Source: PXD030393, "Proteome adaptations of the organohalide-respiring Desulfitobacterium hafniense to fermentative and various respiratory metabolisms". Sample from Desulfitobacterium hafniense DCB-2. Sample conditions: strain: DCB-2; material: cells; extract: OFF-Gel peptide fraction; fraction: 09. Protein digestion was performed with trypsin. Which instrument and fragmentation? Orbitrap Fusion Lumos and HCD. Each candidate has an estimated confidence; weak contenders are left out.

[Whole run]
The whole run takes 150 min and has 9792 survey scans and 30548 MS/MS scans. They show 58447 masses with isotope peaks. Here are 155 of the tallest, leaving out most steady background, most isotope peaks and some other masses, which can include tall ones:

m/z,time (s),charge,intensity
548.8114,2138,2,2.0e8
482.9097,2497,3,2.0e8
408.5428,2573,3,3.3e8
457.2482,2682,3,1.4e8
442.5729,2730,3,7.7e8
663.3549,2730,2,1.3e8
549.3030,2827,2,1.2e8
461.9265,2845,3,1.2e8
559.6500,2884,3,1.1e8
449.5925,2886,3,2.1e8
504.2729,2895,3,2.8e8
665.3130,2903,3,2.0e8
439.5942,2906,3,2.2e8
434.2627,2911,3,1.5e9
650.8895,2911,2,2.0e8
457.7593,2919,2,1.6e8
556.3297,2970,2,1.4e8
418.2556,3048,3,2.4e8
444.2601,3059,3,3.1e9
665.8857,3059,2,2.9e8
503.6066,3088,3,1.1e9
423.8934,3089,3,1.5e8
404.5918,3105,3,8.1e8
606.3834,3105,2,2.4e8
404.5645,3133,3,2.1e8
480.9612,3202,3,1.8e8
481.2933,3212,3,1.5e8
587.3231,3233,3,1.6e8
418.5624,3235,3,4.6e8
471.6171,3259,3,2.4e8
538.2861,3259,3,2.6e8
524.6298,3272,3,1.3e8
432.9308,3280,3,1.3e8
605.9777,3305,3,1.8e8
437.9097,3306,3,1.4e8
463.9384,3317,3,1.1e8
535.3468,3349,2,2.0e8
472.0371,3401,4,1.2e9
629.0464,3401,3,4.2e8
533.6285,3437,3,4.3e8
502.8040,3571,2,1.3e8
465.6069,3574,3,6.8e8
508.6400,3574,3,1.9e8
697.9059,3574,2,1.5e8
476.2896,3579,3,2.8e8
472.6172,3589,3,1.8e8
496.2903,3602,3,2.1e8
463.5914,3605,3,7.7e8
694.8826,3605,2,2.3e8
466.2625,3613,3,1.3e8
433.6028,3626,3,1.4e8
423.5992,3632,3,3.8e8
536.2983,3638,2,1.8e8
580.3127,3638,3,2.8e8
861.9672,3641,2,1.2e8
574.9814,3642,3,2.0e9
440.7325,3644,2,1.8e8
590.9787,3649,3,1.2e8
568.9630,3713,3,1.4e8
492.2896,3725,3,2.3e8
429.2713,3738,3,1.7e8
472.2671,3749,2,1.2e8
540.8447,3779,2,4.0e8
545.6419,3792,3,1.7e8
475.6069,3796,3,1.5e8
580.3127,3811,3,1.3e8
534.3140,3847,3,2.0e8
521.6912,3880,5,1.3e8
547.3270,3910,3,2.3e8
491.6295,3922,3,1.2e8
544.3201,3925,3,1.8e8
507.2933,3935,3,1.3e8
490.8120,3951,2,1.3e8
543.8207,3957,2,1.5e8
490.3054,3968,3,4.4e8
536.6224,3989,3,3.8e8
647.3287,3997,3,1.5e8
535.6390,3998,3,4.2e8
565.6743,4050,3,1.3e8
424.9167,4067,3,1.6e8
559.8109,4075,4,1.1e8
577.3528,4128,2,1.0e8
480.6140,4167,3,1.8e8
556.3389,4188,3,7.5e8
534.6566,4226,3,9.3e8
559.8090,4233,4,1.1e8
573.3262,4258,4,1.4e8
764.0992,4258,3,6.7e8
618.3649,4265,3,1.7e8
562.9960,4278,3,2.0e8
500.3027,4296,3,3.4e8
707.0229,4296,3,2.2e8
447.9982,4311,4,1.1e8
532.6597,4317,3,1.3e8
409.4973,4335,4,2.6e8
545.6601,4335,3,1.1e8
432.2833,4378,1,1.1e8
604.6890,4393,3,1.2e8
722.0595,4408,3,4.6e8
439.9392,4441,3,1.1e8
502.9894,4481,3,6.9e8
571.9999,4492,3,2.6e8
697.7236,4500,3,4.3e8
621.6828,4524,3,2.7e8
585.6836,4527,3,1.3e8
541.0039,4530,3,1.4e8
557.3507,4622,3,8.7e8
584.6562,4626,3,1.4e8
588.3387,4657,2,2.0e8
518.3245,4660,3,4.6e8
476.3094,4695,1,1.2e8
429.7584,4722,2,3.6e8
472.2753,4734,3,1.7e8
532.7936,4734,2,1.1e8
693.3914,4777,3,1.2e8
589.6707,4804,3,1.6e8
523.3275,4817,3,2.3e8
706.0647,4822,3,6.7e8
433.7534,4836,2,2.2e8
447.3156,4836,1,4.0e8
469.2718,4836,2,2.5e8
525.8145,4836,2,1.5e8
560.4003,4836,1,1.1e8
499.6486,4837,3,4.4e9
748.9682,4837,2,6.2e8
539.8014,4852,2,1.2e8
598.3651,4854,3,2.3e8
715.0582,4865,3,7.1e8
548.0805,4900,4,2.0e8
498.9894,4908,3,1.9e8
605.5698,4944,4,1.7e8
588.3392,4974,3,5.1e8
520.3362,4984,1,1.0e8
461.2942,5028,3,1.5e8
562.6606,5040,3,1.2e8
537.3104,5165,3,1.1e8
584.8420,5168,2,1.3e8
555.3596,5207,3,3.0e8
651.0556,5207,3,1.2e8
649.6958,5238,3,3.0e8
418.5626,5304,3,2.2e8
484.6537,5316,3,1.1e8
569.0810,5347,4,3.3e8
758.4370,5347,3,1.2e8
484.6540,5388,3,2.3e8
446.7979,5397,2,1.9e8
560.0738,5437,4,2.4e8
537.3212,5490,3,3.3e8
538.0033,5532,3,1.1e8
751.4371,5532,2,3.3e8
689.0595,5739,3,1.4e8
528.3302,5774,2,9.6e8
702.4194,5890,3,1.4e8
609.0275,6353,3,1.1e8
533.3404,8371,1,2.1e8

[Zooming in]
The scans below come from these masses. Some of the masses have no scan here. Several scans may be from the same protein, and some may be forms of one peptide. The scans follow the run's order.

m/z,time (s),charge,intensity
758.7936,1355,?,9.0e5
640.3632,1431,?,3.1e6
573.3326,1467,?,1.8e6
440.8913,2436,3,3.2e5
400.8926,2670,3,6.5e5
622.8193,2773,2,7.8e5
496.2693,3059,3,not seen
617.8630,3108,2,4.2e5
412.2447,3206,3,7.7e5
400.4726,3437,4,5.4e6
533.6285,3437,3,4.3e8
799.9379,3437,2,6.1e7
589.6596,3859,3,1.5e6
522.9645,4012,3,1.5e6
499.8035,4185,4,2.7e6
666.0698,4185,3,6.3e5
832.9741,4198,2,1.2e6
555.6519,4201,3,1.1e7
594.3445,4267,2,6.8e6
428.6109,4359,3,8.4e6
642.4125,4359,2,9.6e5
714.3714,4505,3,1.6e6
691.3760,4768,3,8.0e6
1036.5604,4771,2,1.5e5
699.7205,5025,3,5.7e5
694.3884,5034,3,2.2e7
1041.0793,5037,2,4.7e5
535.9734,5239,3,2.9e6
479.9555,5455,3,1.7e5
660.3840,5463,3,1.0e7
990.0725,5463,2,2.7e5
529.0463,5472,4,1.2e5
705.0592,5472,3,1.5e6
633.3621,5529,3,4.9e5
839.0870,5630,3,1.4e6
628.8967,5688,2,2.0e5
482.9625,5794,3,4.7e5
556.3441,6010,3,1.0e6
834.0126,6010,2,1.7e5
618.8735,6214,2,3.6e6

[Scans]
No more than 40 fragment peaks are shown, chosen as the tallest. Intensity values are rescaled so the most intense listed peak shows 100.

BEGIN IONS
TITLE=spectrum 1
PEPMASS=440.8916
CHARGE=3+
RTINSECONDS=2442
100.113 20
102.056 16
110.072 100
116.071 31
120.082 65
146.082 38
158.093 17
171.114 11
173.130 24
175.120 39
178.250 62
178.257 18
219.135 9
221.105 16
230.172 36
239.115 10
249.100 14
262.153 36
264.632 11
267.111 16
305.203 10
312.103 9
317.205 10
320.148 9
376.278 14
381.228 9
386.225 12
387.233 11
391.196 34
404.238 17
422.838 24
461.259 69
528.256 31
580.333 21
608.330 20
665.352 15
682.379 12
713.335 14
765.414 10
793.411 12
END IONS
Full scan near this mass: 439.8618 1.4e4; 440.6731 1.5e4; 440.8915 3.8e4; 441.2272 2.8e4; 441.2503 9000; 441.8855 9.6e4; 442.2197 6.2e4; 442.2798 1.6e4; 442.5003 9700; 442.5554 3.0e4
Matched peaks:
175.120,y1
262.153,y2
391.196,y3
528.256,y4
264.632,y4^2
713.335,y6
317.205,b1
404.238,b2
461.259,b3
608.330,b4
665.352,b5
793.411,b6
158.093,y1-NH3
320.148,y5-NH3^2
386.225,b2-H2O
580.333,a4
765.414,a6
239.115,int HE-CO
249.100,int HE-H2O
267.111,int HE
102.056,imm E
110.072,imm H
120.082,imm F
230.172,tag ion
Best match: [TMT6plex]-SSGFGQHESR
How sure: 99%
Protein: Filaggrin-2 (FLG2, Q5D862, Homo sapiens), a common contaminant

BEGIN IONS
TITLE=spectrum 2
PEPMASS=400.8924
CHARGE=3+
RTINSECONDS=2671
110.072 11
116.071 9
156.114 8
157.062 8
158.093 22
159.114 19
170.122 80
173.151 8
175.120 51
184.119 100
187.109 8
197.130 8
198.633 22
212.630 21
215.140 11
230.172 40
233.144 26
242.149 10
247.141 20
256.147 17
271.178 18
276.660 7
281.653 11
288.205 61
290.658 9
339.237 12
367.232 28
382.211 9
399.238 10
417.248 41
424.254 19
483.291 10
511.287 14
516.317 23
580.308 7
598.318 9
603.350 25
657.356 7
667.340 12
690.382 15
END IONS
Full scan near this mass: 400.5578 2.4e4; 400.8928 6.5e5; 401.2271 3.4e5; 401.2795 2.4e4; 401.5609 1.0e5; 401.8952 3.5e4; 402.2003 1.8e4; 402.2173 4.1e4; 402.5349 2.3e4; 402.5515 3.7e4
Matched peaks:
175.120,y1
288.205,y2
417.248,y3
516.317,y4
603.350,y5
690.382,y6
367.232,b1
184.119,b1^2
424.254,b2
212.630,b2^2
511.287,b3
256.147,b3^2
598.318,b4
158.093,y1-NH3
271.178,y2-NH3
399.238,y3-H2O
247.141,b3-H2O^2
580.308,b4-H2O
290.658,b4-H2O^2
667.340,b5-H2O
339.237,a1
483.291,a3
159.114,int SV-CO
187.109,int SV
110.072,imm H
230.172,tag ion
Best match: [TMT6plex]-HGSSSVELR
How sure: 99%
Protein: Filaggrin-2 (FLG2, Q5D862, Homo sapiens), a common contaminant

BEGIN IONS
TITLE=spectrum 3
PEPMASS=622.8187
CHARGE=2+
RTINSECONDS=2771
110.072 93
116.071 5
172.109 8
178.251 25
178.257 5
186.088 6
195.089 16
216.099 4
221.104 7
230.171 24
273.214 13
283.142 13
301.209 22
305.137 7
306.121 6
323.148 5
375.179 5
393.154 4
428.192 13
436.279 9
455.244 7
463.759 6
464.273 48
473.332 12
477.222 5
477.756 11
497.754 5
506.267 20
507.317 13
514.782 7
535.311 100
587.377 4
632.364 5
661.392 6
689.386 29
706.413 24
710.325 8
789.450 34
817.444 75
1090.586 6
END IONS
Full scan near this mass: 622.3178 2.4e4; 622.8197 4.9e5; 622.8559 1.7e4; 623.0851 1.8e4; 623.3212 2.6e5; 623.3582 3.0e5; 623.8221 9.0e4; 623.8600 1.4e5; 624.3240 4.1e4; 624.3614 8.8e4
Matched peaks:
428.192,y4
710.325,y7
301.209,b1
464.273,b2
535.311,b3
632.364,b4
689.386,b5
817.444,b6
477.756,b7^2
506.267,b8^2
216.099,y2-H2O
497.754,b8-NH3^2
273.214,a1
436.279,a2
507.317,a3
661.392,a5
789.450,a6
186.088,int GQ
195.089,int HG
283.142,int PGQ
323.148,int GQH
477.222,int PGQHG
110.072,imm H
230.171,tag ion
Best match: [TMT6plex]-AYAPGQHGQS
How sure: 99%
Protein: Small ribosomal subunit protein uS4 (rpsD, B8G1Z3)

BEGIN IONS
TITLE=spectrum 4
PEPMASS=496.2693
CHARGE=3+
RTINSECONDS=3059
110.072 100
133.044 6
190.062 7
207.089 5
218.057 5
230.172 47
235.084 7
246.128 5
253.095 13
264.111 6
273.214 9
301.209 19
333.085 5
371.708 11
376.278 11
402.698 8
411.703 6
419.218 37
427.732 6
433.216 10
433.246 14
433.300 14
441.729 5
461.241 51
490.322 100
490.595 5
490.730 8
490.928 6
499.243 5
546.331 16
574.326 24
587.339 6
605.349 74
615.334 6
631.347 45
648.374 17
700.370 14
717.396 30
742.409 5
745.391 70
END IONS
Matched peaks:
376.278,y1
433.300,y2
490.322,y3
605.349,y4
742.409,y5
371.708,y5^2
301.209,b1
461.241,b2
574.326,b3
631.347,b4
745.391,b5
441.729,b6^2
499.243,b7^2
587.339,y4-H2O
433.216,b6-NH3^2
490.730,b7-NH3^2
273.214,a1
433.246,a2
546.331,a3
717.396,a5
490.595,parent-NH3^3
253.095,int HD
110.072,imm H
133.044,imm C(cam)
230.172,tag ion
490.928,parent-NH3^3 isotope
Best match: [TMT6plex]-AC[Carbamidomethyl]LGNHDGGK[TMT6plex]
How sure: 99%
Protein: Metallophosphoesterase (Dhaf_3376, B8G2P4)

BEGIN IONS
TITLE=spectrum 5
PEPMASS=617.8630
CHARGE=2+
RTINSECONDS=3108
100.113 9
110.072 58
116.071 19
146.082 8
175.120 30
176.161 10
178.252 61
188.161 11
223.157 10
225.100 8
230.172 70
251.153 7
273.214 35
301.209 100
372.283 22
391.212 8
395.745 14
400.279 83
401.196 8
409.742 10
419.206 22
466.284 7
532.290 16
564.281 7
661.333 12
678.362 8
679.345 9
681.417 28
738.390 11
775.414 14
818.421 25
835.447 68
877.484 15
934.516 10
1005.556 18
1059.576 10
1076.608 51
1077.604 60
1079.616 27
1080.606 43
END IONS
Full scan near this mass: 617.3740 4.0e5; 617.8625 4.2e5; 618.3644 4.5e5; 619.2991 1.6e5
Matched peaks:
175.120,y1
738.390,y6
835.447,y7
934.516,y8
301.209,b1
400.279,b2
681.417,b5
409.742,b6^2
466.284,b7^2
818.421,y7-NH3
273.214,a1
372.283,a2
223.157,int HI-CO
225.100,int SH
251.153,int HI
419.206,int PPSH
532.290,int PPSHI
564.281,int PSHIE
661.333,int PPSHIE
110.072,imm H
230.172,tag ion
Best match: [TMT6plex]-AVPPSHIER
How sure: 99%
Protein: Polysulphide reductase NrfD (Dhaf_4619, B8FXL9)

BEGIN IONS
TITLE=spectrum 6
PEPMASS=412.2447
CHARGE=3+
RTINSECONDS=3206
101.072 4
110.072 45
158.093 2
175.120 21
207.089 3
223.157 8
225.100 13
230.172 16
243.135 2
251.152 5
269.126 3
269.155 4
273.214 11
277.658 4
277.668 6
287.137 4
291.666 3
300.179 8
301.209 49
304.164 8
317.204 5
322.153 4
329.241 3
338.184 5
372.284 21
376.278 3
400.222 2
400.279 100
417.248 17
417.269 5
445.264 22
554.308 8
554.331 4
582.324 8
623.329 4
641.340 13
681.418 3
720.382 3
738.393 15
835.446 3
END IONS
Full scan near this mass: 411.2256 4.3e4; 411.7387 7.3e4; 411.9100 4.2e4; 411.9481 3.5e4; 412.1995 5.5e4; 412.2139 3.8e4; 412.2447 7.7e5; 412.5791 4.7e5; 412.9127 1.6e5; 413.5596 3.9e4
Same neutral mass as scan 5, at another charge, but 2 min later. The peaks in common include scan 5's b1, b2, b5, y1, y6 and y7.
Matched peaks:
175.120,y1
304.164,y2
417.248,y3
554.308,y4
277.658,y4^2
641.340,y5
738.393,y6
835.446,y7
301.209,b1
400.279,b2
681.418,b5
158.093,y1-NH3
287.137,y2-NH3
400.222,y3-NH3
623.329,y5-H2O
720.382,y6-H2O
273.214,a1
372.284,a2
207.089,int SH-H2O
223.157,int HI-CO
225.100,int SH
243.135,int IE
251.152,int HI
322.153,int PSH
338.184,int SHI
110.072,imm H
230.172,tag ion
Best match: [TMT6plex]-AVPPSHIER
How sure: 99%
Protein: Polysulphide reductase NrfD (Dhaf_4619, B8FXL9)

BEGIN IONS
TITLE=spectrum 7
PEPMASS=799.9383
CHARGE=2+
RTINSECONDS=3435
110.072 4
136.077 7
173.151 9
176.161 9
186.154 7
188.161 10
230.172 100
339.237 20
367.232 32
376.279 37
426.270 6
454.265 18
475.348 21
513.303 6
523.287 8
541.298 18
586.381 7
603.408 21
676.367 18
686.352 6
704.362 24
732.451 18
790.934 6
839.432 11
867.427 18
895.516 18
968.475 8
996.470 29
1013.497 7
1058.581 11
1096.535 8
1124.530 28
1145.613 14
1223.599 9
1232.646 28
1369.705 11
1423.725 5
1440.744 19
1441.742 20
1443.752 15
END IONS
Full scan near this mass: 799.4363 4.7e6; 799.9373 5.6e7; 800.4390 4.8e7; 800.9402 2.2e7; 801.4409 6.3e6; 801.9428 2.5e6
Matched peaks:
376.279,y1
475.348,y2
603.408,y3
732.451,y4
895.516,y5
1058.581,y6
1145.613,y7
1232.646,y8
367.232,b1
454.265,b2
541.298,b3
704.362,b4
867.427,b5
996.470,b6
1124.530,b7
1223.599,b8
586.381,y3-NH3
523.287,b3-H2O
686.352,b4-H2O
339.237,a1
426.270,a2
513.303,a3
676.367,a4
839.432,a5
968.475,a6
1096.535,a7
790.934,parent-H2O^2
110.072,imm H
136.077,imm Y
230.172,tag ion
Best match: [TMT6plex]-HSSYYEQVK[TMT6plex]
How sure: 99%
Protein: Uncharacterized protein (Dhaf_2993, B8FYU3)

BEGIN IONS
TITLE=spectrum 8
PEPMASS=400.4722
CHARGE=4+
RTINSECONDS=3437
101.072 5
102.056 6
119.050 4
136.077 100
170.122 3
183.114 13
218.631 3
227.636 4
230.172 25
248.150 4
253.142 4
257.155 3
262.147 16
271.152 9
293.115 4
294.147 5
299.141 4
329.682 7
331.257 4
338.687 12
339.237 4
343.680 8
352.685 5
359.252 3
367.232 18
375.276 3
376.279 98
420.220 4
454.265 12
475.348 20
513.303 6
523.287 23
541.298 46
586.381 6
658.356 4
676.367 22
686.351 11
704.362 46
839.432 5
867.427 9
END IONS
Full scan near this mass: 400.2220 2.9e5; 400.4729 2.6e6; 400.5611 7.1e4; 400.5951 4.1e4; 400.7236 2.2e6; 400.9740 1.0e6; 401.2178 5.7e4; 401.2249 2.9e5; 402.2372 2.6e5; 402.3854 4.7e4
The same neutral mass as scan 7, in a different charge state and at about the same time. Recurring here: that scan's b1, b2, b3, b4, b5, y1 and y2.
Matched peaks:
376.279,y1
475.348,y2
367.232,b1
454.265,b2
227.636,b2^2
541.298,b3
271.152,b3^2
704.362,b4
352.685,b4^2
867.427,b5
359.252,y1-NH3
586.381,y3-NH3
218.631,b2-H2O^2
523.287,b3-H2O
262.147,b3-H2O^2
686.351,b4-H2O
343.680,b4-H2O^2
339.237,a1
513.303,a3
676.367,a4
839.432,a5
293.115,int YE
101.072,imm Q
102.056,imm E
136.077,imm Y
230.172,tag ion
Best match: [TMT6plex]-HSSYYEQVK[TMT6plex]
How sure: 99%
Protein: Uncharacterized protein (Dhaf_2993, B8FYU3)

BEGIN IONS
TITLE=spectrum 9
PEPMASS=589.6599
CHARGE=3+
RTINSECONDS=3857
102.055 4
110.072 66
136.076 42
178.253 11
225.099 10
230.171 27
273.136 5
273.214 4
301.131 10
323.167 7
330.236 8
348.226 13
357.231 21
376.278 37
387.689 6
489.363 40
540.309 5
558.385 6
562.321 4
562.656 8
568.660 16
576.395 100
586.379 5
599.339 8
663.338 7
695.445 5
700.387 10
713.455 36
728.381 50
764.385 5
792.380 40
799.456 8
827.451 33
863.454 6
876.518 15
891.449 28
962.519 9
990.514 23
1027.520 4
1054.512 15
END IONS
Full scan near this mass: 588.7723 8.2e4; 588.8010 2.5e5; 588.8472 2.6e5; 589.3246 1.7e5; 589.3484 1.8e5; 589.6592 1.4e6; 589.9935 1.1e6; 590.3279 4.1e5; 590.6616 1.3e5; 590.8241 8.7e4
Matched peaks:
376.278,y1
489.363,y2
576.395,y3
713.455,y4
357.231,y4^2
876.518,y5
663.338,b4
792.380,b5
891.449,b6
1054.512,b7
558.385,y3-H2O
695.445,y4-H2O
348.226,y4-H2O^2
599.339,b4-CH4SO
728.381,b5-CH4SO
827.451,b6-CH4SO
990.514,b7-CH4SO
330.236,a1
764.385,a5
863.454,a6
225.099,int HS
273.136,int YH-CO
301.131,int YH
102.055,imm E
110.072,imm H
136.076,imm Y
230.171,tag ion
Best match: [TMT6plex]-QM[Oxidation]GTEVYHSLK[TMT6plex]
How sure: 99%
Protein: Enolase 2 (eno2, Q24MW5)

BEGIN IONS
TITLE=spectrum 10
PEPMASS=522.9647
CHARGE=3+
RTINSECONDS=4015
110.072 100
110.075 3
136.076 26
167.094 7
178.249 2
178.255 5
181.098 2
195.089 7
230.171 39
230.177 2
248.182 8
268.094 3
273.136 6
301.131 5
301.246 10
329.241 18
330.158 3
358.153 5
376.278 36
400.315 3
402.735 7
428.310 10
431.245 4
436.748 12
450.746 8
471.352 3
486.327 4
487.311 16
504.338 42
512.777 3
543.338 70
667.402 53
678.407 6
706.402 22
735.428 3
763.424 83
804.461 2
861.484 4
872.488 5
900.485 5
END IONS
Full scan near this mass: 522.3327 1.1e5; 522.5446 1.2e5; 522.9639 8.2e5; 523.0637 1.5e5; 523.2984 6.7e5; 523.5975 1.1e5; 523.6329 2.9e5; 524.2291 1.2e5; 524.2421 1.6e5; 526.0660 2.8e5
Matched peaks:
376.278,y1
504.338,y2
667.402,y3
804.461,y4
402.735,y4^2
861.484,y5
431.245,y5^2
512.777,y6^2
329.241,b1
428.310,b2
543.338,b3
706.402,b4
763.424,b5
900.485,b6
450.746,b6^2
486.327,y2-H2O
487.311,y2-NH3
301.246,a1
400.315,a2
678.407,a4
735.428,a5
872.488,a6
167.094,int GH-CO
195.089,int GH
273.136,int HY-CO
301.131,int HY
358.153,int YGH
110.072,imm H
136.076,imm Y
230.171,tag ion
Best match: [TMT6plex]-VVDYGHYQK[TMT6plex]
How sure: 99%
Protein: Metallophosphoesterase (Dhaf_3376, B8G2P4)

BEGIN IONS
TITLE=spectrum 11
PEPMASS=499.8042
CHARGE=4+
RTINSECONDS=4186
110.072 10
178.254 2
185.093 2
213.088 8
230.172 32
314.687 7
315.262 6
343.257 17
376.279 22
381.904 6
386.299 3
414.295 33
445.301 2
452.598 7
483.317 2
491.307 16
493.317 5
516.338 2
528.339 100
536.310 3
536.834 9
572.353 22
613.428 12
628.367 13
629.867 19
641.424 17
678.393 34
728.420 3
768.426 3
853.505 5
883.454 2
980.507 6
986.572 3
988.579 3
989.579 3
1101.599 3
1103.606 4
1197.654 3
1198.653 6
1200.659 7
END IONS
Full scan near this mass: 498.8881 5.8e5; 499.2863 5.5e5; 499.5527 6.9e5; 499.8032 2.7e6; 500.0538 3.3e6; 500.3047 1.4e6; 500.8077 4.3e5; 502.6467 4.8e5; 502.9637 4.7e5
Matched peaks:
376.279,y1
491.307,y2
628.367,y3
314.687,y3^2
493.317,y4^2
536.834,y5^2
572.353,y6^2
381.904,y6^3
629.867,y7^2
678.393,y8^2
452.598,y8^3
343.257,b1
414.295,b2
528.339,b3
641.424,b4
853.505,b6
315.262,a1
386.299,a2
613.428,a4
185.093,int PD-CO
213.088,int PD
445.301,int SK[TMT6plex]
516.338,int ASK[TMT6plex]
728.420,int PDASK[TMT6plex]
110.072,imm H
230.172,tag ion
Best match: [TMT6plex]-LANLPDASK[TMT6plex]HDK[TMT6plex]
How sure: 99%
Protein: Uncharacterized protein (Dhaf_2993, B8FYU3)

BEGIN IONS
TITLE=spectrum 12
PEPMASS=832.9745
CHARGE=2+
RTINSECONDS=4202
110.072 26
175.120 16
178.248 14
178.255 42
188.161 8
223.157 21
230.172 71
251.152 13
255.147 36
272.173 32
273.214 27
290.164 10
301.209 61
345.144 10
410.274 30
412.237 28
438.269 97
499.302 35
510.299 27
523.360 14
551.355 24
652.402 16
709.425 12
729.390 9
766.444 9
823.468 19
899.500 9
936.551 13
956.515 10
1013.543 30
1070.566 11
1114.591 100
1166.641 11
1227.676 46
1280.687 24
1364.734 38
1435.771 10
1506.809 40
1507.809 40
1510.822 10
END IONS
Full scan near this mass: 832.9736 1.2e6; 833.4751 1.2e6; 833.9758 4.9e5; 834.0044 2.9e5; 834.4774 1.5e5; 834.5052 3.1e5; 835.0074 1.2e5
Matched peaks:
175.120,y1
272.173,y2
499.302,y4
729.390,y6
899.500,y8
956.515,y9
1013.543,y10
1114.591,y11
1227.676,y12
1364.734,y13
301.209,b1
438.269,b2
551.355,b3
652.402,b4
709.425,b5
766.444,b6
823.468,b7
412.237,b7^2
936.551,b8
1166.641,b10
1280.687,b11
255.147,y2-NH3
510.299,b9-H2O^2
273.214,a1
410.274,a2
523.360,a3
223.157,int HI-CO
251.152,int HI
345.144,int TEN
110.072,imm H
230.172,tag ion
Best match: [TMT6plex]-AHITGGGLTENIPR
How sure: 99%
Protein: Phosphoribosylformylglycinamidine cyclo-ligase (purM, B8FP03)

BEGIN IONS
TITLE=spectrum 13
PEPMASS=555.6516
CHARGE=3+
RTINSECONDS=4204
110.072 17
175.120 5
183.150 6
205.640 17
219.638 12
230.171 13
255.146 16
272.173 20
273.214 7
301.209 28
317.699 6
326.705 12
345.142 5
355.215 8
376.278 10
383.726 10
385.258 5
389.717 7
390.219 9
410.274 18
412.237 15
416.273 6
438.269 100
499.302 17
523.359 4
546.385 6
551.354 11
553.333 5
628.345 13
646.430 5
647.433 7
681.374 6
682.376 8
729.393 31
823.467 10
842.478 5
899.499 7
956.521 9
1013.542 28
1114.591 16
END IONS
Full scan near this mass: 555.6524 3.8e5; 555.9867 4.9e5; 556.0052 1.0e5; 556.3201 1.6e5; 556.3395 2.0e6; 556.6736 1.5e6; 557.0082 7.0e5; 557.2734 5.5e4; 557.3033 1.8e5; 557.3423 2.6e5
Same neutral mass as scan 12, in a different charge state and at about the same time. Recurring here: that scan's y1, y2, y4, y6, y8, y9, y10 and y11.
Matched peaks:
175.120,y1
272.173,y2
385.258,y3
499.302,y4
628.345,y5
729.393,y6
842.478,y7
899.499,y8
956.521,y9
1013.542,y10
1114.591,y11
301.209,b1
438.269,b2
219.638,b2^2
551.354,b3
326.705,b4^2
355.215,b5^2
383.726,b6^2
823.467,b7
412.237,b7^2
255.146,y2-NH3
317.699,b4-H2O^2
273.214,a1
410.274,a2
523.359,a3
345.142,int TEN
110.072,imm H
230.171,tag ion
Best match: [TMT6plex]-AHITGGGLTENIPR
How sure: 99%
Protein: Phosphoribosylformylglycinamidine cyclo-ligase (purM, B8FP03)

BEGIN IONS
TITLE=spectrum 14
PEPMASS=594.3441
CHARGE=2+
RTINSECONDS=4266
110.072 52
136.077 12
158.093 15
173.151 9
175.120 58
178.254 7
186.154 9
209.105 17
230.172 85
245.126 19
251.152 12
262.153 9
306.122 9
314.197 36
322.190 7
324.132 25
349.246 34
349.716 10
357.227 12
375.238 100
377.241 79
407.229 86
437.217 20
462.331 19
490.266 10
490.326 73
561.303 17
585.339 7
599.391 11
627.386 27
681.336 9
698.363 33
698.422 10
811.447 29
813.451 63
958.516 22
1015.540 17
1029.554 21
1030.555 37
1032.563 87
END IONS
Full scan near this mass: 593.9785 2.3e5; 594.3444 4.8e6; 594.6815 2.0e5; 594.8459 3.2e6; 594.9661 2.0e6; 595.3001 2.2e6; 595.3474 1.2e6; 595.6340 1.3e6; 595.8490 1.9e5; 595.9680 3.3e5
Matched peaks:
175.120,y1
262.153,y2
375.238,y3
490.266,y4
561.303,y5
698.363,y6
811.447,y7
377.241,b1
490.326,b2
627.386,b3
698.422,b4
349.716,b4^2
813.451,b5
407.229,b5^2
158.093,y1-NH3
245.126,y2-NH3
357.227,y3-H2O
681.336,y6-NH3
349.246,a1
462.331,a2
599.391,a3
585.339,parent-H2O^2
209.105,int HA
251.152,int IH
322.190,int IHA
324.132,int HAD
437.217,int IHAD
110.072,imm H
230.172,tag ion
Best match: [TMT6plex]-FIHADLSR
How sure: 99%
Protein: 4Fe-4S ferredoxin iron-sulfur binding domain protein (Dhaf_3791, B8FRP7)

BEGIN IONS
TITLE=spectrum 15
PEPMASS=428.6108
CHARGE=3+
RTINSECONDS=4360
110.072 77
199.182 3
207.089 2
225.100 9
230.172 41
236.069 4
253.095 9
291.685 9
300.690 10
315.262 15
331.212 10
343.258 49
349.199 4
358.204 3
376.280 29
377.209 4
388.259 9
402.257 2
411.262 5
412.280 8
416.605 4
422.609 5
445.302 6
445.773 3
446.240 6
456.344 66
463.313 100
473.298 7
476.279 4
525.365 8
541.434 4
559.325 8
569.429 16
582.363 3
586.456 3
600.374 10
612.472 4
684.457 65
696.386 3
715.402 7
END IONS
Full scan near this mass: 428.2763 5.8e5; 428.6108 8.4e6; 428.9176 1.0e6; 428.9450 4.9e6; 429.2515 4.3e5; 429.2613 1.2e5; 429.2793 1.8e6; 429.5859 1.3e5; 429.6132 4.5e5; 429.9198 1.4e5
Matched peaks:
376.280,y1
463.313,y2
600.374,y3
300.690,y3^2
715.402,y4
358.204,y4^2
343.258,b1
456.344,b2
569.429,b3
684.457,b4
411.262,b5^2
445.302,y2-H2O
582.363,y3-H2O
291.685,y3-H2O^2
349.199,y4-H2O^2
402.257,b5-H2O^2
445.773,b6-H2O^2
315.262,a1
541.434,a3
422.609,parent-H2O^3
207.089,int HS-H2O
225.100,int HS
253.095,int DH
110.072,imm H
230.172,tag ion
Best match: [TMT6plex]-LLIDHSK[TMT6plex]
How sure: 99%
Protein: Transcriptional regulator, XRE family (Dhaf_1034, B8FZM0)

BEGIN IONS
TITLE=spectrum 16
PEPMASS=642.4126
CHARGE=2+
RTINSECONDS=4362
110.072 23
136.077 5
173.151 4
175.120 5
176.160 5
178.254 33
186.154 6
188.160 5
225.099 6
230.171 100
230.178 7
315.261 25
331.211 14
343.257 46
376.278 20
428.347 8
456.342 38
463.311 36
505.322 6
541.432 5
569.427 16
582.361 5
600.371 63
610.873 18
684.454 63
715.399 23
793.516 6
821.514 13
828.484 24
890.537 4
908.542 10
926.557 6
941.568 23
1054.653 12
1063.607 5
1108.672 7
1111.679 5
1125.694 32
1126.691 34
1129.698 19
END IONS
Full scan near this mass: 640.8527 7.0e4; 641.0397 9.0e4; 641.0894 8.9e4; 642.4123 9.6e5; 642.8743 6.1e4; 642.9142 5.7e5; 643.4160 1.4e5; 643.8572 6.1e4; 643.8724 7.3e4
Same neutral mass as scan 15, at another charge and at about the same time. Recurring here: that scan's b1, b2, b3, b4, y1, y2, y3 and y4.
Matched peaks:
376.278,y1
463.311,y2
600.371,y3
715.399,y4
828.484,y5
941.568,y6
343.257,b1
456.342,b2
569.427,b3
684.454,b4
821.514,b5
908.542,b6
582.361,y3-H2O
890.537,b6-H2O
315.261,a1
428.347,a2
541.432,a3
793.516,a5
225.099,int HS
110.072,imm H
230.171,tag ion
Best match: [TMT6plex]-LLIDHSK[TMT6plex]
How sure: 99%
Protein: Transcriptional regulator, XRE family (Dhaf_1034, B8FZM0)

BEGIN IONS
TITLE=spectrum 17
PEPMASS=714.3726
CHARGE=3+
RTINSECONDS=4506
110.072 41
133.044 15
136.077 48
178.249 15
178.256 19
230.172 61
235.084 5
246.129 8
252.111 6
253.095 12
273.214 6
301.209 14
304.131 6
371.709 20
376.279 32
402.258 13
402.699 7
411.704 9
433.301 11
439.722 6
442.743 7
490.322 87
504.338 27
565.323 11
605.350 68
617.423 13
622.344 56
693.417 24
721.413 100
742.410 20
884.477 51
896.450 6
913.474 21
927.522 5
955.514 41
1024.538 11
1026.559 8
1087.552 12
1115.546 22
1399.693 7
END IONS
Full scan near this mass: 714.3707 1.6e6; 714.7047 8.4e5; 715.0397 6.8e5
Compared with scan 4, the neutral mass is about 654.31 Da heavier. Shared peaks include scan 4's b1, y1, y2, y3, y4, y5 and y5^2. Shifted by that mass: scan 4's b2 to 1115.546 (b8 here), b5 to 1399.693 (b11 here).
Matched peaks:
376.279,y1
433.301,y2
490.322,y3
605.350,y4
742.410,y5
371.709,y5^2
913.474,y7
1026.559,y8
301.209,b1
402.258,b2
565.323,b3
622.344,b4
721.413,b5
884.477,b6
955.514,b7
1115.546,b8
1399.693,b11
896.450,y7-NH3
273.214,a1
693.417,a5
927.522,a7
1087.552,a8
252.111,int NH
253.095,int HD
110.072,imm H
133.044,imm C(cam)
136.077,imm Y
230.172,tag ion
Best match: [TMT6plex]-ATYGVYAC[Carbamidomethyl]LGNHDGGK[TMT6plex]
How sure: 99%
Protein: Metallophosphoesterase (Dhaf_3376, B8G2P4)

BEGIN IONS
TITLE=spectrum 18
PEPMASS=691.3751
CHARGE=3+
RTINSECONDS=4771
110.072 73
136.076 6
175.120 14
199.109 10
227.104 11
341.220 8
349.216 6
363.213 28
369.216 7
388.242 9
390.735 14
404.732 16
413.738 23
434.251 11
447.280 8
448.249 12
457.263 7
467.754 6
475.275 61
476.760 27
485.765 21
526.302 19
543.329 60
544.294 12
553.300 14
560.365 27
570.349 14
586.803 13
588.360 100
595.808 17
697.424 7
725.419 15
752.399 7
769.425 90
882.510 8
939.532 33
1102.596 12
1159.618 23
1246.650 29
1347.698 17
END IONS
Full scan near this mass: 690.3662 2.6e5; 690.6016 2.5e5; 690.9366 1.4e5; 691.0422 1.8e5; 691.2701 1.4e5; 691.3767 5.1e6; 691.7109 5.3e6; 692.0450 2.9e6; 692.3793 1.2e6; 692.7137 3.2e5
Matched peaks:
175.120,y1
543.329,y5
769.425,y7
882.510,y8
939.532,y9
1102.596,y10
1159.618,y11
1246.650,y12
1347.698,y13
388.242,b2
475.275,b3
588.360,b4
725.419,b5
363.213,b5^2
413.738,b6^2
485.765,b8^2
595.808,b10^2
526.302,y5-NH3
752.399,y7-NH3
457.263,b3-H2O
570.349,b4-H2O
404.732,b6-H2O^2
448.249,b7-H2O^2
476.760,b8-H2O^2
586.803,b10-H2O^2
447.280,a3
560.365,a4
697.424,a5
199.109,int PT
227.104,int PE
369.216,int PTGL
110.072,imm H
136.076,imm Y
Best match: [TMT6plex]-SASLHTSGYGLPEPTGLR
How sure: 99%
Protein: Uncharacterized protein (Dhaf_1376, B8G2B4)

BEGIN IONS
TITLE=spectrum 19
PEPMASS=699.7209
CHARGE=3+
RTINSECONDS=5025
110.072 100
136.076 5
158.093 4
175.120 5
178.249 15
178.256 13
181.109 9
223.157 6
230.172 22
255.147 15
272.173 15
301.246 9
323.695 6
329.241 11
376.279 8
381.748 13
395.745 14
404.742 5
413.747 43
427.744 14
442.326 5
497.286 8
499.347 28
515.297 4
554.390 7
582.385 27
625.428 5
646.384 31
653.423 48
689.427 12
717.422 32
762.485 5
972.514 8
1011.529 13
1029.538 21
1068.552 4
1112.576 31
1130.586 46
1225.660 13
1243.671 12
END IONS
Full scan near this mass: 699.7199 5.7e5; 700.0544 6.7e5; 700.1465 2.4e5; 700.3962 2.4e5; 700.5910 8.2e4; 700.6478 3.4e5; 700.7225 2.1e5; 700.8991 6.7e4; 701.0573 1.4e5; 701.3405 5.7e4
Matched peaks: no ion series assigned
Best match: unknown

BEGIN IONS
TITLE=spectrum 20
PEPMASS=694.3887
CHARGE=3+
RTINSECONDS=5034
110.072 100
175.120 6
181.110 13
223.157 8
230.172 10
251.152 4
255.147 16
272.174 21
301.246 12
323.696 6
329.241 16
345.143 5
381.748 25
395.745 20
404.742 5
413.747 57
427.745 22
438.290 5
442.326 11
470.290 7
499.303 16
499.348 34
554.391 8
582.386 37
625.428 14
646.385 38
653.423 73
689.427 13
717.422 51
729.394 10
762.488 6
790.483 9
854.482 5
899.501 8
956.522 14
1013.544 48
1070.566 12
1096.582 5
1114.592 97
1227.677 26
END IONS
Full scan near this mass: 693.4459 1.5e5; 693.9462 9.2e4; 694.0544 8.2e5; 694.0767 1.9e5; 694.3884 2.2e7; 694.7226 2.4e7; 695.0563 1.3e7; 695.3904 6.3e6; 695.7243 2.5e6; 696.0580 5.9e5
Compared with scan 12, the neutral mass is about 416.21 Da heavier. The peaks in common include scan 12's y2, y4, y6, y8, y9, y10, y11 and y12. Moved by the same mass: scan 12's b1 to 717.422 (b5 here), b2 to 854.482 (b6 here).
Matched peaks:
175.120,y1
272.174,y2
499.303,y4
729.394,y6
899.501,y8
956.522,y9
1013.544,y10
1114.592,y11
1227.677,y12
329.241,b1
442.326,b2
499.348,b3
646.385,b4
717.422,b5
854.482,b6
427.745,b6^2
255.147,y2-NH3
1096.582,y11-H2O
582.386,b4-CH4SO
653.423,b5-CH4SO
790.483,b6-CH4SO
301.246,a1
689.427,a5
223.157,int HI-CO
251.152,int HI
345.143,int TEN
110.072,imm H
230.172,tag ion
Best match: [TMT6plex]-VLGM[Oxidation]AHITGGGLTENIPR
How sure: 99%
Protein: Phosphoribosylformylglycinamidine cyclo-ligase (purM, B8FP03)

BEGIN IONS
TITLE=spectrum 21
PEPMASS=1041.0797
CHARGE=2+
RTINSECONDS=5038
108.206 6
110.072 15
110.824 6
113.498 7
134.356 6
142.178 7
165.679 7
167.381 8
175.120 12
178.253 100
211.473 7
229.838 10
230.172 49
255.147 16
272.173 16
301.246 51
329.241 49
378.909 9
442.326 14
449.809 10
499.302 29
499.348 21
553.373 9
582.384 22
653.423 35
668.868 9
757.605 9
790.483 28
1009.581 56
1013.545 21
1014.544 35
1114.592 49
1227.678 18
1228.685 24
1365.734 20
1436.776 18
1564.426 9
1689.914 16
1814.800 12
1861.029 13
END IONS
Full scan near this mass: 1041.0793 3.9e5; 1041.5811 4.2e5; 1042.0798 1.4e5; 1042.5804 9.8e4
Same neutral mass as scan 20, at another charge and at about the same time. Shared peaks include scan 20's b2, b3, y1, y2, y4, y10, y11 and y12.
Matched peaks:
175.120,y1
272.173,y2
499.302,y4
1013.545,y10
1114.592,y11
1227.678,y12
329.241,b1
442.326,b2
499.348,b3
255.147,y2-NH3
582.384,b4-CH4SO
653.423,b5-CH4SO
790.483,b6-CH4SO
301.246,a1
110.072,imm H
230.172,tag ion
1228.685,y12 isotope
Best match: [TMT6plex]-VLGM[Oxidation]AHITGGGLTENIPR
How sure: 99%
Protein: Phosphoribosylformylglycinamidine cyclo-ligase (purM, B8FP03)

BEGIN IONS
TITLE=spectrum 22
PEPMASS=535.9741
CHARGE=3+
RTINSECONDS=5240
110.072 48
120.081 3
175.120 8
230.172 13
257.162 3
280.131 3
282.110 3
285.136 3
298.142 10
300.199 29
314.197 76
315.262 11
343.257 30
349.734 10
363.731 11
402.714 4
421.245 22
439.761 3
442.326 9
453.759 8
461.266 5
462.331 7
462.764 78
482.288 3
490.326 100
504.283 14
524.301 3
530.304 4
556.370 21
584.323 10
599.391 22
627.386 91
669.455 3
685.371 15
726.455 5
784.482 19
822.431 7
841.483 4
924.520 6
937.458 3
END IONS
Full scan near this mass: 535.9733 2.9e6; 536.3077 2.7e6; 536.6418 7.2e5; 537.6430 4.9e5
Matched peaks:
175.120,y1
584.323,y4
685.371,y5
822.431,y6
937.458,y7
343.257,b1
442.326,b2
556.370,b3
669.455,b4
784.482,b5
257.162,y2-NH3
402.714,y6-H2O^2
315.262,a1
110.072,imm H
120.081,imm F
230.172,tag ion
Best match: [TMT6plex]-IVNIDHTYFVR
How sure: 99%
Protein: Extracellular solute-binding protein family 5 (Dhaf_1271, B8G1B3)

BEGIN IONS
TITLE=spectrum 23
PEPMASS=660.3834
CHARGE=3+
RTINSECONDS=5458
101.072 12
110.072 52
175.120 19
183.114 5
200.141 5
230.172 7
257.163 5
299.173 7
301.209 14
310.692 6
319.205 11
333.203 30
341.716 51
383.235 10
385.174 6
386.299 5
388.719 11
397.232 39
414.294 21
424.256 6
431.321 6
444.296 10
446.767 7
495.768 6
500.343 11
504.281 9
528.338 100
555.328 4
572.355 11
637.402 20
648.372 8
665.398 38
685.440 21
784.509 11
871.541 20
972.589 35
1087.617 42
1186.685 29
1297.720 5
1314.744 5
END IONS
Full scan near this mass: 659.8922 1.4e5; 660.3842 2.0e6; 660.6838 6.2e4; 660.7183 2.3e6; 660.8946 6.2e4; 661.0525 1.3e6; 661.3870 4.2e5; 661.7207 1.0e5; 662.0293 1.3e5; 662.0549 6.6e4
Matched peaks:
175.120,y1
444.296,y4
572.355,y5
685.440,y6
784.509,y7
871.541,y8
972.589,y9
1087.617,y10
1186.685,y11
1314.744,y12
301.209,b1
414.294,b2
528.338,b3
665.398,b4
333.203,b4^2
397.232,b5^2
446.767,b6^2
504.281,b7^2
257.163,y2-NH3
555.328,y5-NH3
1297.720,y12-NH3
648.372,b4-NH3
388.719,b5-NH3^2
495.768,b7-NH3^2
386.299,a2
500.343,a3
637.402,a4
299.173,int LQG
101.072,imm Q
110.072,imm H
230.172,tag ion
Best match: [TMT6plex]-ALNHQVDTSVLQGLVR
How sure: 99%
Protein: Polysulphide reductase NrfD (Dhaf_4619, B8FXL9)

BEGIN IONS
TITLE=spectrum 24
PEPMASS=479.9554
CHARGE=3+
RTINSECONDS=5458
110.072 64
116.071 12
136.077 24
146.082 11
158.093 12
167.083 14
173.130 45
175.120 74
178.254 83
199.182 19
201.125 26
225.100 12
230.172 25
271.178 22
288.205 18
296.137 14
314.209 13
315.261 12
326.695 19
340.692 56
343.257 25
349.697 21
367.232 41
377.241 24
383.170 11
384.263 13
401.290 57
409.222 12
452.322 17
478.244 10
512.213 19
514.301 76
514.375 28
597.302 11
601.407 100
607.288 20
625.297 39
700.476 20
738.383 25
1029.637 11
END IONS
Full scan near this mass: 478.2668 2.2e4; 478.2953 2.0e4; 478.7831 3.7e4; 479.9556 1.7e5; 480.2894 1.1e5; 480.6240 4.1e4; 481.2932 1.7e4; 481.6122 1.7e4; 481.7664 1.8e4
Matched peaks:
175.120,y1
288.205,y2
401.290,y3
514.375,y4
601.407,y5
700.476,y6
1029.637,y9
409.222,b4
625.297,b6
738.383,b7
158.093,y1-NH3
271.178,y2-NH3
384.263,y3-NH3
478.244,b5-H2O
607.288,b6-H2O
597.302,a6
173.130,int SI-CO
201.125,int SI
225.100,int HS
296.137,int GTH
314.209,int SIL
383.170,int GTHS
110.072,imm H
Best match: IGTHSEIVSILLR
How sure: 99%
Protein: Metallophosphoesterase (Dhaf_3376, B8G2P4)

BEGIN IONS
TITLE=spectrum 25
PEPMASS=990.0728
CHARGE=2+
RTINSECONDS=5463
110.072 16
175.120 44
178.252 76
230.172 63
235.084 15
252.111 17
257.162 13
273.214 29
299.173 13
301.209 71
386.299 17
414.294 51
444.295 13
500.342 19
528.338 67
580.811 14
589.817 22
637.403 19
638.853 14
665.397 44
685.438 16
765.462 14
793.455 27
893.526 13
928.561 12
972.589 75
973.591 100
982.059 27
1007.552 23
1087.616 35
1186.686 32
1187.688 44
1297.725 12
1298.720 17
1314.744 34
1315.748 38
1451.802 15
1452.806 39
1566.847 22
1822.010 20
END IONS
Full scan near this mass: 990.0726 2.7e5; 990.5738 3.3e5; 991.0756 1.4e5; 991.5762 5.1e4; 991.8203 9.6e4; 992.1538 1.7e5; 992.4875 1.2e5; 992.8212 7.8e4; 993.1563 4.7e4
Same neutral mass as scan 23, in a different charge state and at about the same time. Recurring here: scan 23's b4, y1, y4, y6, y9, y10, y11 and y12.
Matched peaks:
175.120,y1
444.295,y4
685.438,y6
972.589,y9
1087.616,y10
1186.686,y11
1314.744,y12
1451.802,y13
301.209,b1
414.294,b2
528.338,b3
665.397,b4
793.455,b5
1007.552,b7
257.162,y2-NH3
1297.725,y12-NH3
638.853,b10-H2O^2
273.214,a1
386.299,a2
500.342,a3
637.403,a4
765.462,a5
252.111,int NH
299.173,int LQG
110.072,imm H
230.172,tag ion
1187.688,y11 isotope
1298.720,y12-NH3 isotope
1315.748,y12 isotope
Best match: [TMT6plex]-ALNHQVDTSVLQGLVR
How sure: 99%
Protein: Polysulphide reductase NrfD (Dhaf_4619, B8FXL9)

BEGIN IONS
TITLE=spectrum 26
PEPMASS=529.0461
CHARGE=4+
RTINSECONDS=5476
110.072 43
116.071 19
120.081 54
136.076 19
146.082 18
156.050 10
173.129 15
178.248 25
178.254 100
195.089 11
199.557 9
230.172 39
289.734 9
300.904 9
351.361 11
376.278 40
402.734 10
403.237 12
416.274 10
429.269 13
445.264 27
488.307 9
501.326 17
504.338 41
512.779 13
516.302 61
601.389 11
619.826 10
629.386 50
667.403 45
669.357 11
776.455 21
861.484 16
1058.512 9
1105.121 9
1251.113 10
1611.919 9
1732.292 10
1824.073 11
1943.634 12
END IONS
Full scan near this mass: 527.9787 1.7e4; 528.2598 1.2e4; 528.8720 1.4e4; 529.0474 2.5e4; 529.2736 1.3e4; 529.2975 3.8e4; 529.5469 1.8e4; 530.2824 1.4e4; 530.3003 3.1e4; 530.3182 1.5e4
Compared with scan 10, the neutral mass is about 546.28 Da heavier. Shared peaks include scan 10's y1, y2, y3, y4^2, y5 and y6^2.
Matched peaks:
376.278,y1
504.338,y2
667.403,y3
402.734,y4^2
861.484,y5
512.779,y6^2
619.826,y8^2
669.357,y9^2
445.264,b2
516.302,b3
629.386,b4
776.455,b5
488.307,a3
601.389,a4
195.089,int GH
110.072,imm H
120.081,imm F
136.076,imm Y
230.172,tag ion
Best match: [TMT6plex]-TNALFVVDYGHYQK[TMT6plex]
How sure: 99%
Protein: Metallophosphoesterase (Dhaf_3376, B8G2P4)

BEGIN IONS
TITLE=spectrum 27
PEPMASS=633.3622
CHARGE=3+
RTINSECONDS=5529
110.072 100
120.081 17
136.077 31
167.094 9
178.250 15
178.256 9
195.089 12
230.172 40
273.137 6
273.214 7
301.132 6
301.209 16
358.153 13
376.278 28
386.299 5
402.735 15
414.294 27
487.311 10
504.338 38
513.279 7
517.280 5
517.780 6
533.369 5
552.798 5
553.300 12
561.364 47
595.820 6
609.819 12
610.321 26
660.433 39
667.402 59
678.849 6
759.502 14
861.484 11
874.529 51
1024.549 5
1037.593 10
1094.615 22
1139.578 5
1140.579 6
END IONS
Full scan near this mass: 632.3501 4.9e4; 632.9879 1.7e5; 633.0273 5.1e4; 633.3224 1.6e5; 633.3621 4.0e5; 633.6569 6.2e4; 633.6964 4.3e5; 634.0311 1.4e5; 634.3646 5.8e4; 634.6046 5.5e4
Compared with scan 26, the neutral mass is about 215.09 Da lighter. The peaks in common include scan 26's y1, y2, y3, y4^2 and y5. Shifted by that mass: that scan's b3 to 301.209 (b1 here), b4 to 414.294 (b2 here), b5 to 561.364 (b3 here).
Matched peaks:
376.278,y1
504.338,y2
667.402,y3
402.735,y4^2
861.484,y5
1024.549,y6
1139.578,y7
301.209,b1
414.294,b2
561.364,b3
660.433,b4
759.502,b5
874.529,b6
1037.593,b7
1094.615,b8
487.311,y2-NH3
273.214,a1
386.299,a2
533.369,a3
167.094,int GH-CO
195.089,int GH
273.137,int HY-CO
301.132,int HY
358.153,int YGH
110.072,imm H
120.081,imm F
136.077,imm Y
230.172,tag ion
1140.579,y7 isotope
Best match: [TMT6plex]-ALFVVDYGHYQK[TMT6plex]
How sure: 99%
Protein: Metallophosphoesterase (Dhaf_3376, B8G2P4)

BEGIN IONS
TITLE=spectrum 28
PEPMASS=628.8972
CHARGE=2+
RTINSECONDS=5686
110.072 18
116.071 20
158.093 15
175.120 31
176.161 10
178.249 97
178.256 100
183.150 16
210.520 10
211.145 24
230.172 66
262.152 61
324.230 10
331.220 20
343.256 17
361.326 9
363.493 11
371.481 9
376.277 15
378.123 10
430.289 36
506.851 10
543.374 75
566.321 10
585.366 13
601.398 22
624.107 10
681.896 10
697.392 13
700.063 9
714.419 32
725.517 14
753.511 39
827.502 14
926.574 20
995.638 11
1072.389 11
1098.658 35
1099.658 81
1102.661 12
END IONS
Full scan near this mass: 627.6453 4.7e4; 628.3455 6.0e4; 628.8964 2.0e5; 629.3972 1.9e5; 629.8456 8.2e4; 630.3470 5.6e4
Matched peaks:
175.120,y1
262.152,y2
714.419,y6
827.502,y7
926.574,y8
331.220,b1
430.289,b2
543.374,b3
753.511,b5
995.638,b7
158.093,y1-NH3
697.392,y6-NH3
725.517,a5
324.230,int LPL
230.172,tag ion
Best match: [TMT6plex]-TVLPLIESR
How sure: 99%
Protein: Phosphoribosylformylglycinamidine cyclo-ligase (purM, B8FP03)

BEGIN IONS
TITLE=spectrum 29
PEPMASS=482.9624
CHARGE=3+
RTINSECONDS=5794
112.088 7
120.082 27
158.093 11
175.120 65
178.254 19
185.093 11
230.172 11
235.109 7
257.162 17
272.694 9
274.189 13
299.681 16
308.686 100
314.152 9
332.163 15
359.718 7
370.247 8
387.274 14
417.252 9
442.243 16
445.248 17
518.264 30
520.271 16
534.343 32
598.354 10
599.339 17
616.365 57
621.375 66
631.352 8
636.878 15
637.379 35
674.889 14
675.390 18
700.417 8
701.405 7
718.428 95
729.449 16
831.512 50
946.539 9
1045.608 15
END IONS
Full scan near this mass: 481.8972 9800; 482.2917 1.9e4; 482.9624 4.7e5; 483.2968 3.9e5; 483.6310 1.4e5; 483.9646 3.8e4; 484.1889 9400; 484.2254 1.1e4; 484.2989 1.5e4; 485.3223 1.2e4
Matched peaks: no ion series assigned
Best match: no peptide assigned

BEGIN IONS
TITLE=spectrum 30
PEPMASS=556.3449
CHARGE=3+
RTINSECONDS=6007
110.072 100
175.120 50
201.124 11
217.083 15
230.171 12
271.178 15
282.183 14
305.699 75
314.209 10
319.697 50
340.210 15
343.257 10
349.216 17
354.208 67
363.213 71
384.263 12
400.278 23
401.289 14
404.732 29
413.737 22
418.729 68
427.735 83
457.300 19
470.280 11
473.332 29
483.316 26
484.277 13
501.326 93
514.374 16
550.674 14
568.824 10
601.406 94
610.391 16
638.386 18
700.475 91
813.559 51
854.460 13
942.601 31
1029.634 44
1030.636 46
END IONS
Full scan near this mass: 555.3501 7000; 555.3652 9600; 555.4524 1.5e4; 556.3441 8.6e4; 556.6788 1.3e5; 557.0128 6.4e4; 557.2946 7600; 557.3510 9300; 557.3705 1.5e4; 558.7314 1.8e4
Against scan 24, the neutral mass is about 229.17 Da heavier. Shared peaks include that scan's y1, y3, y4, y5, y6 and y9. Shifted by that mass: scan 24's b4 to 638.386, b6 to 854.460.
Matched peaks:
175.120,y1
401.289,y3
514.374,y4
601.406,y5
700.475,y6
813.559,y7
942.601,y8
1029.634,y9
343.257,b1
400.278,b2
501.326,b3
638.386,b4
319.697,b4^2
363.213,b5^2
854.460,b6
427.735,b6^2
484.277,b7^2
271.178,y2-NH3
384.263,y3-NH3
483.316,b3-H2O
354.208,b5-H2O^2
418.729,b6-H2O^2
473.332,a3
610.391,a4
201.124,int SI
217.083,int SE
314.209,int SIL
110.072,imm H
230.171,tag ion
1030.636,y9 isotope
Best match: [TMT6plex]-IGTHSEIVSILLR
How sure: 99%
Protein: Metallophosphoesterase (Dhaf_3376, B8G2P4)

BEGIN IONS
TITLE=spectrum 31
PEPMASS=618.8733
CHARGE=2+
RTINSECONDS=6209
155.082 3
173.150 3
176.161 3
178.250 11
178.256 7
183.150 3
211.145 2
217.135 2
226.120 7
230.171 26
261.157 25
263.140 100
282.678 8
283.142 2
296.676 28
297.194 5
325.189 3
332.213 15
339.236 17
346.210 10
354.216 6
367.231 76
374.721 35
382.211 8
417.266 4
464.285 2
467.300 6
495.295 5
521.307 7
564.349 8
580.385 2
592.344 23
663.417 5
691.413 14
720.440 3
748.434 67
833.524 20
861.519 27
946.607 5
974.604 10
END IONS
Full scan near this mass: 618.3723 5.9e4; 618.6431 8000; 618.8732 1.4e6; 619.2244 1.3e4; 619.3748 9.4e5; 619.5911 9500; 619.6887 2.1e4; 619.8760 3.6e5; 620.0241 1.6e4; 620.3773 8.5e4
Matched peaks:
263.140,y2
367.231,b1
464.285,b2
521.307,b3
592.344,b4
691.413,b5
346.210,b5^2
748.434,b6
374.721,b6^2
861.519,b7
974.604,b8
339.236,a1
564.349,a4
663.417,a5
720.440,a6
833.524,a7
946.607,a8
155.082,int PG
183.150,int LP-CO
211.145,int LP
226.120,int PGA
325.189,int PGAV
382.211,int PGAVG
495.295,int PGAVGI
230.171,tag ion
Best match: [TMT6plex]-HPGAVGILPF
How sure: 99%
Protein: NUDIX hydrolase (Dhaf_3464, B8FQ21)

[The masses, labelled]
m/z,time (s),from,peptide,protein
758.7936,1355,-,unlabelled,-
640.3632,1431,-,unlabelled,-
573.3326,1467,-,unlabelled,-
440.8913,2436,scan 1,[TMT6plex]-SSGFGQHESR,"FLG2 of Homo sapiens, a contaminant"
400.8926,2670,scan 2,[TMT6plex]-HGSSSVELR,"FLG2 of Homo sapiens, a contaminant"
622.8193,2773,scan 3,[TMT6plex]-AYAPGQHGQS,rpsD
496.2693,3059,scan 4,[TMT6plex]-AC[Carbamidomethyl]LGNHDGGK[TMT6plex],Metallophosphoesterase (B8G2P4)
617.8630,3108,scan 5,[TMT6plex]-AVPPSHIER,Polysulphide reductase NrfD (B8FXL9)
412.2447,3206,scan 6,[TMT6plex]-AVPPSHIER,Polysulphide reductase NrfD (B8FXL9)
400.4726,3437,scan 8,[TMT6plex]-HSSYYEQVK[TMT6plex],Uncharacterized protein (B8FYU3)
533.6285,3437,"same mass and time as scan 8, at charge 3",[TMT6plex]-HSSYYEQVK[TMT6plex],Uncharacterized protein (B8FYU3)
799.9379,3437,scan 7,[TMT6plex]-HSSYYEQVK[TMT6plex],Uncharacterized protein (B8FYU3)
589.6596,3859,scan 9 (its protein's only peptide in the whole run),[TMT6plex]-QM[Oxidation]GTEVYHSLK[TMT6plex],eno2 (rests on one peptide)
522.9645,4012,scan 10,[TMT6plex]-VVDYGHYQK[TMT6plex],Metallophosphoesterase (B8G2P4)
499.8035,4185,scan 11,[TMT6plex]-LANLPDASK[TMT6plex]HDK[TMT6plex],Uncharacterized protein (B8FYU3)
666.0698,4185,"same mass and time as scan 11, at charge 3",[TMT6plex]-LANLPDASK[TMT6plex]HDK[TMT6plex],Uncharacterized protein (B8FYU3)
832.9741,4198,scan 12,[TMT6plex]-AHITGGGLTENIPR,purM
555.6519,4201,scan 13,[TMT6plex]-AHITGGGLTENIPR,purM
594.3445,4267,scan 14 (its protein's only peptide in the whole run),[TMT6plex]-FIHADLSR,4Fe-4S ferredoxin iron-sulfur binding domain protein (B8FRP7) (rests on one peptide)
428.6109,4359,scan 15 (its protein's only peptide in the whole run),[TMT6plex]-LLIDHSK[TMT6plex],"Transcriptional regulator, XRE family (B8FZM0) (rests on one peptide)"
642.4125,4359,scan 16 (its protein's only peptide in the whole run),[TMT6plex]-LLIDHSK[TMT6plex],"Transcriptional regulator, XRE family (B8FZM0) (rests on one peptide)"
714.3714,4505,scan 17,[TMT6plex]-ATYGVYAC[Carbamidomethyl]LGNHDGGK[TMT6plex],Metallophosphoesterase (B8G2P4)
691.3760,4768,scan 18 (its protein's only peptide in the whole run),[TMT6plex]-SASLHTSGYGLPEPTGLR,Uncharacterized protein (B8G2B4) (rests on one peptide)
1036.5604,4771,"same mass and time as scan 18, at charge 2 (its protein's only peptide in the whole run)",[TMT6plex]-SASLHTSGYGLPEPTGLR,Uncharacterized protein (B8G2B4) (rests on one peptide)
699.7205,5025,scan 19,unlabelled,-
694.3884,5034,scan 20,[TMT6plex]-VLGM[Oxidation]AHITGGGLTENIPR,purM
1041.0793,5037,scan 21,[TMT6plex]-VLGM[Oxidation]AHITGGGLTENIPR,purM
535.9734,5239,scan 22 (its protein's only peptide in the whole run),[TMT6plex]-IVNIDHTYFVR,Extracellular solute-binding protein family 5 (B8G1B3) (rests on one peptide)
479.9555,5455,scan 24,IGTHSEIVSILLR,Metallophosphoesterase (B8G2P4)
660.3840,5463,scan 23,[TMT6plex]-ALNHQVDTSVLQGLVR,Polysulphide reductase NrfD (B8FXL9)
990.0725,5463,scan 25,[TMT6plex]-ALNHQVDTSVLQGLVR,Polysulphide reductase NrfD (B8FXL9)
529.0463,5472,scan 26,[TMT6plex]-TNALFVVDYGHYQK[TMT6plex],Metallophosphoesterase (B8G2P4)
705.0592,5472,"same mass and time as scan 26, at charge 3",[TMT6plex]-TNALFVVDYGHYQK[TMT6plex],Metallophosphoesterase (B8G2P4)
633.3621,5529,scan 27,[TMT6plex]-ALFVVDYGHYQK[TMT6plex],Metallophosphoesterase (B8G2P4)
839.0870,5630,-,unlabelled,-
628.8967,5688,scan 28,[TMT6plex]-TVLPLIESR,purM
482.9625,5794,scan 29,unlabelled,-
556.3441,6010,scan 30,[TMT6plex]-IGTHSEIVSILLR,Metallophosphoesterase (B8G2P4)
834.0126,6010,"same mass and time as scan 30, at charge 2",[TMT6plex]-IGTHSEIVSILLR,Metallophosphoesterase (B8G2P4)
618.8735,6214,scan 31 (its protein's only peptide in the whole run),[TMT6plex]-HPGAVGILPF,NUDIX hydrolase (B8FQ21) (rests on one peptide)

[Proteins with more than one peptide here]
- Scans 1 and 2: 2 peptides of Filaggrin-2 (FLG2, Q5D862, Homo sapiens), a common contaminant. These scans cover residues 197-205 and 528-537 of its 2391 residues.
- Scans 4, 10, 17, 24, 26, 27 and 30: 6 peptides of Metallophosphoesterase (Dhaf_3376, B8G2P4). These scans cover residues 219-234, 334-347 and 369-381 of its 381 residues.
- Scans 5, 6, 23 and 25: 2 peptides of Polysulphide reductase NrfD (Dhaf_4619, B8FXL9). These scans cover residues 240-255 and 404-412 of its 416 residues.
- Scans 7, 8 and 11: 2 peptides of Uncharacterized protein (Dhaf_2993, B8FYU3). These scans cover residues 30-38 and 47-58 of its 66 residues.
- Scans 12, 13, 20, 21 and 28: 3 peptides of Phosphoribosylformylglycinamidine cyclo-ligase (purM, B8FP03). These scans cover residues 228-236 and 238-255 of its 339 residues.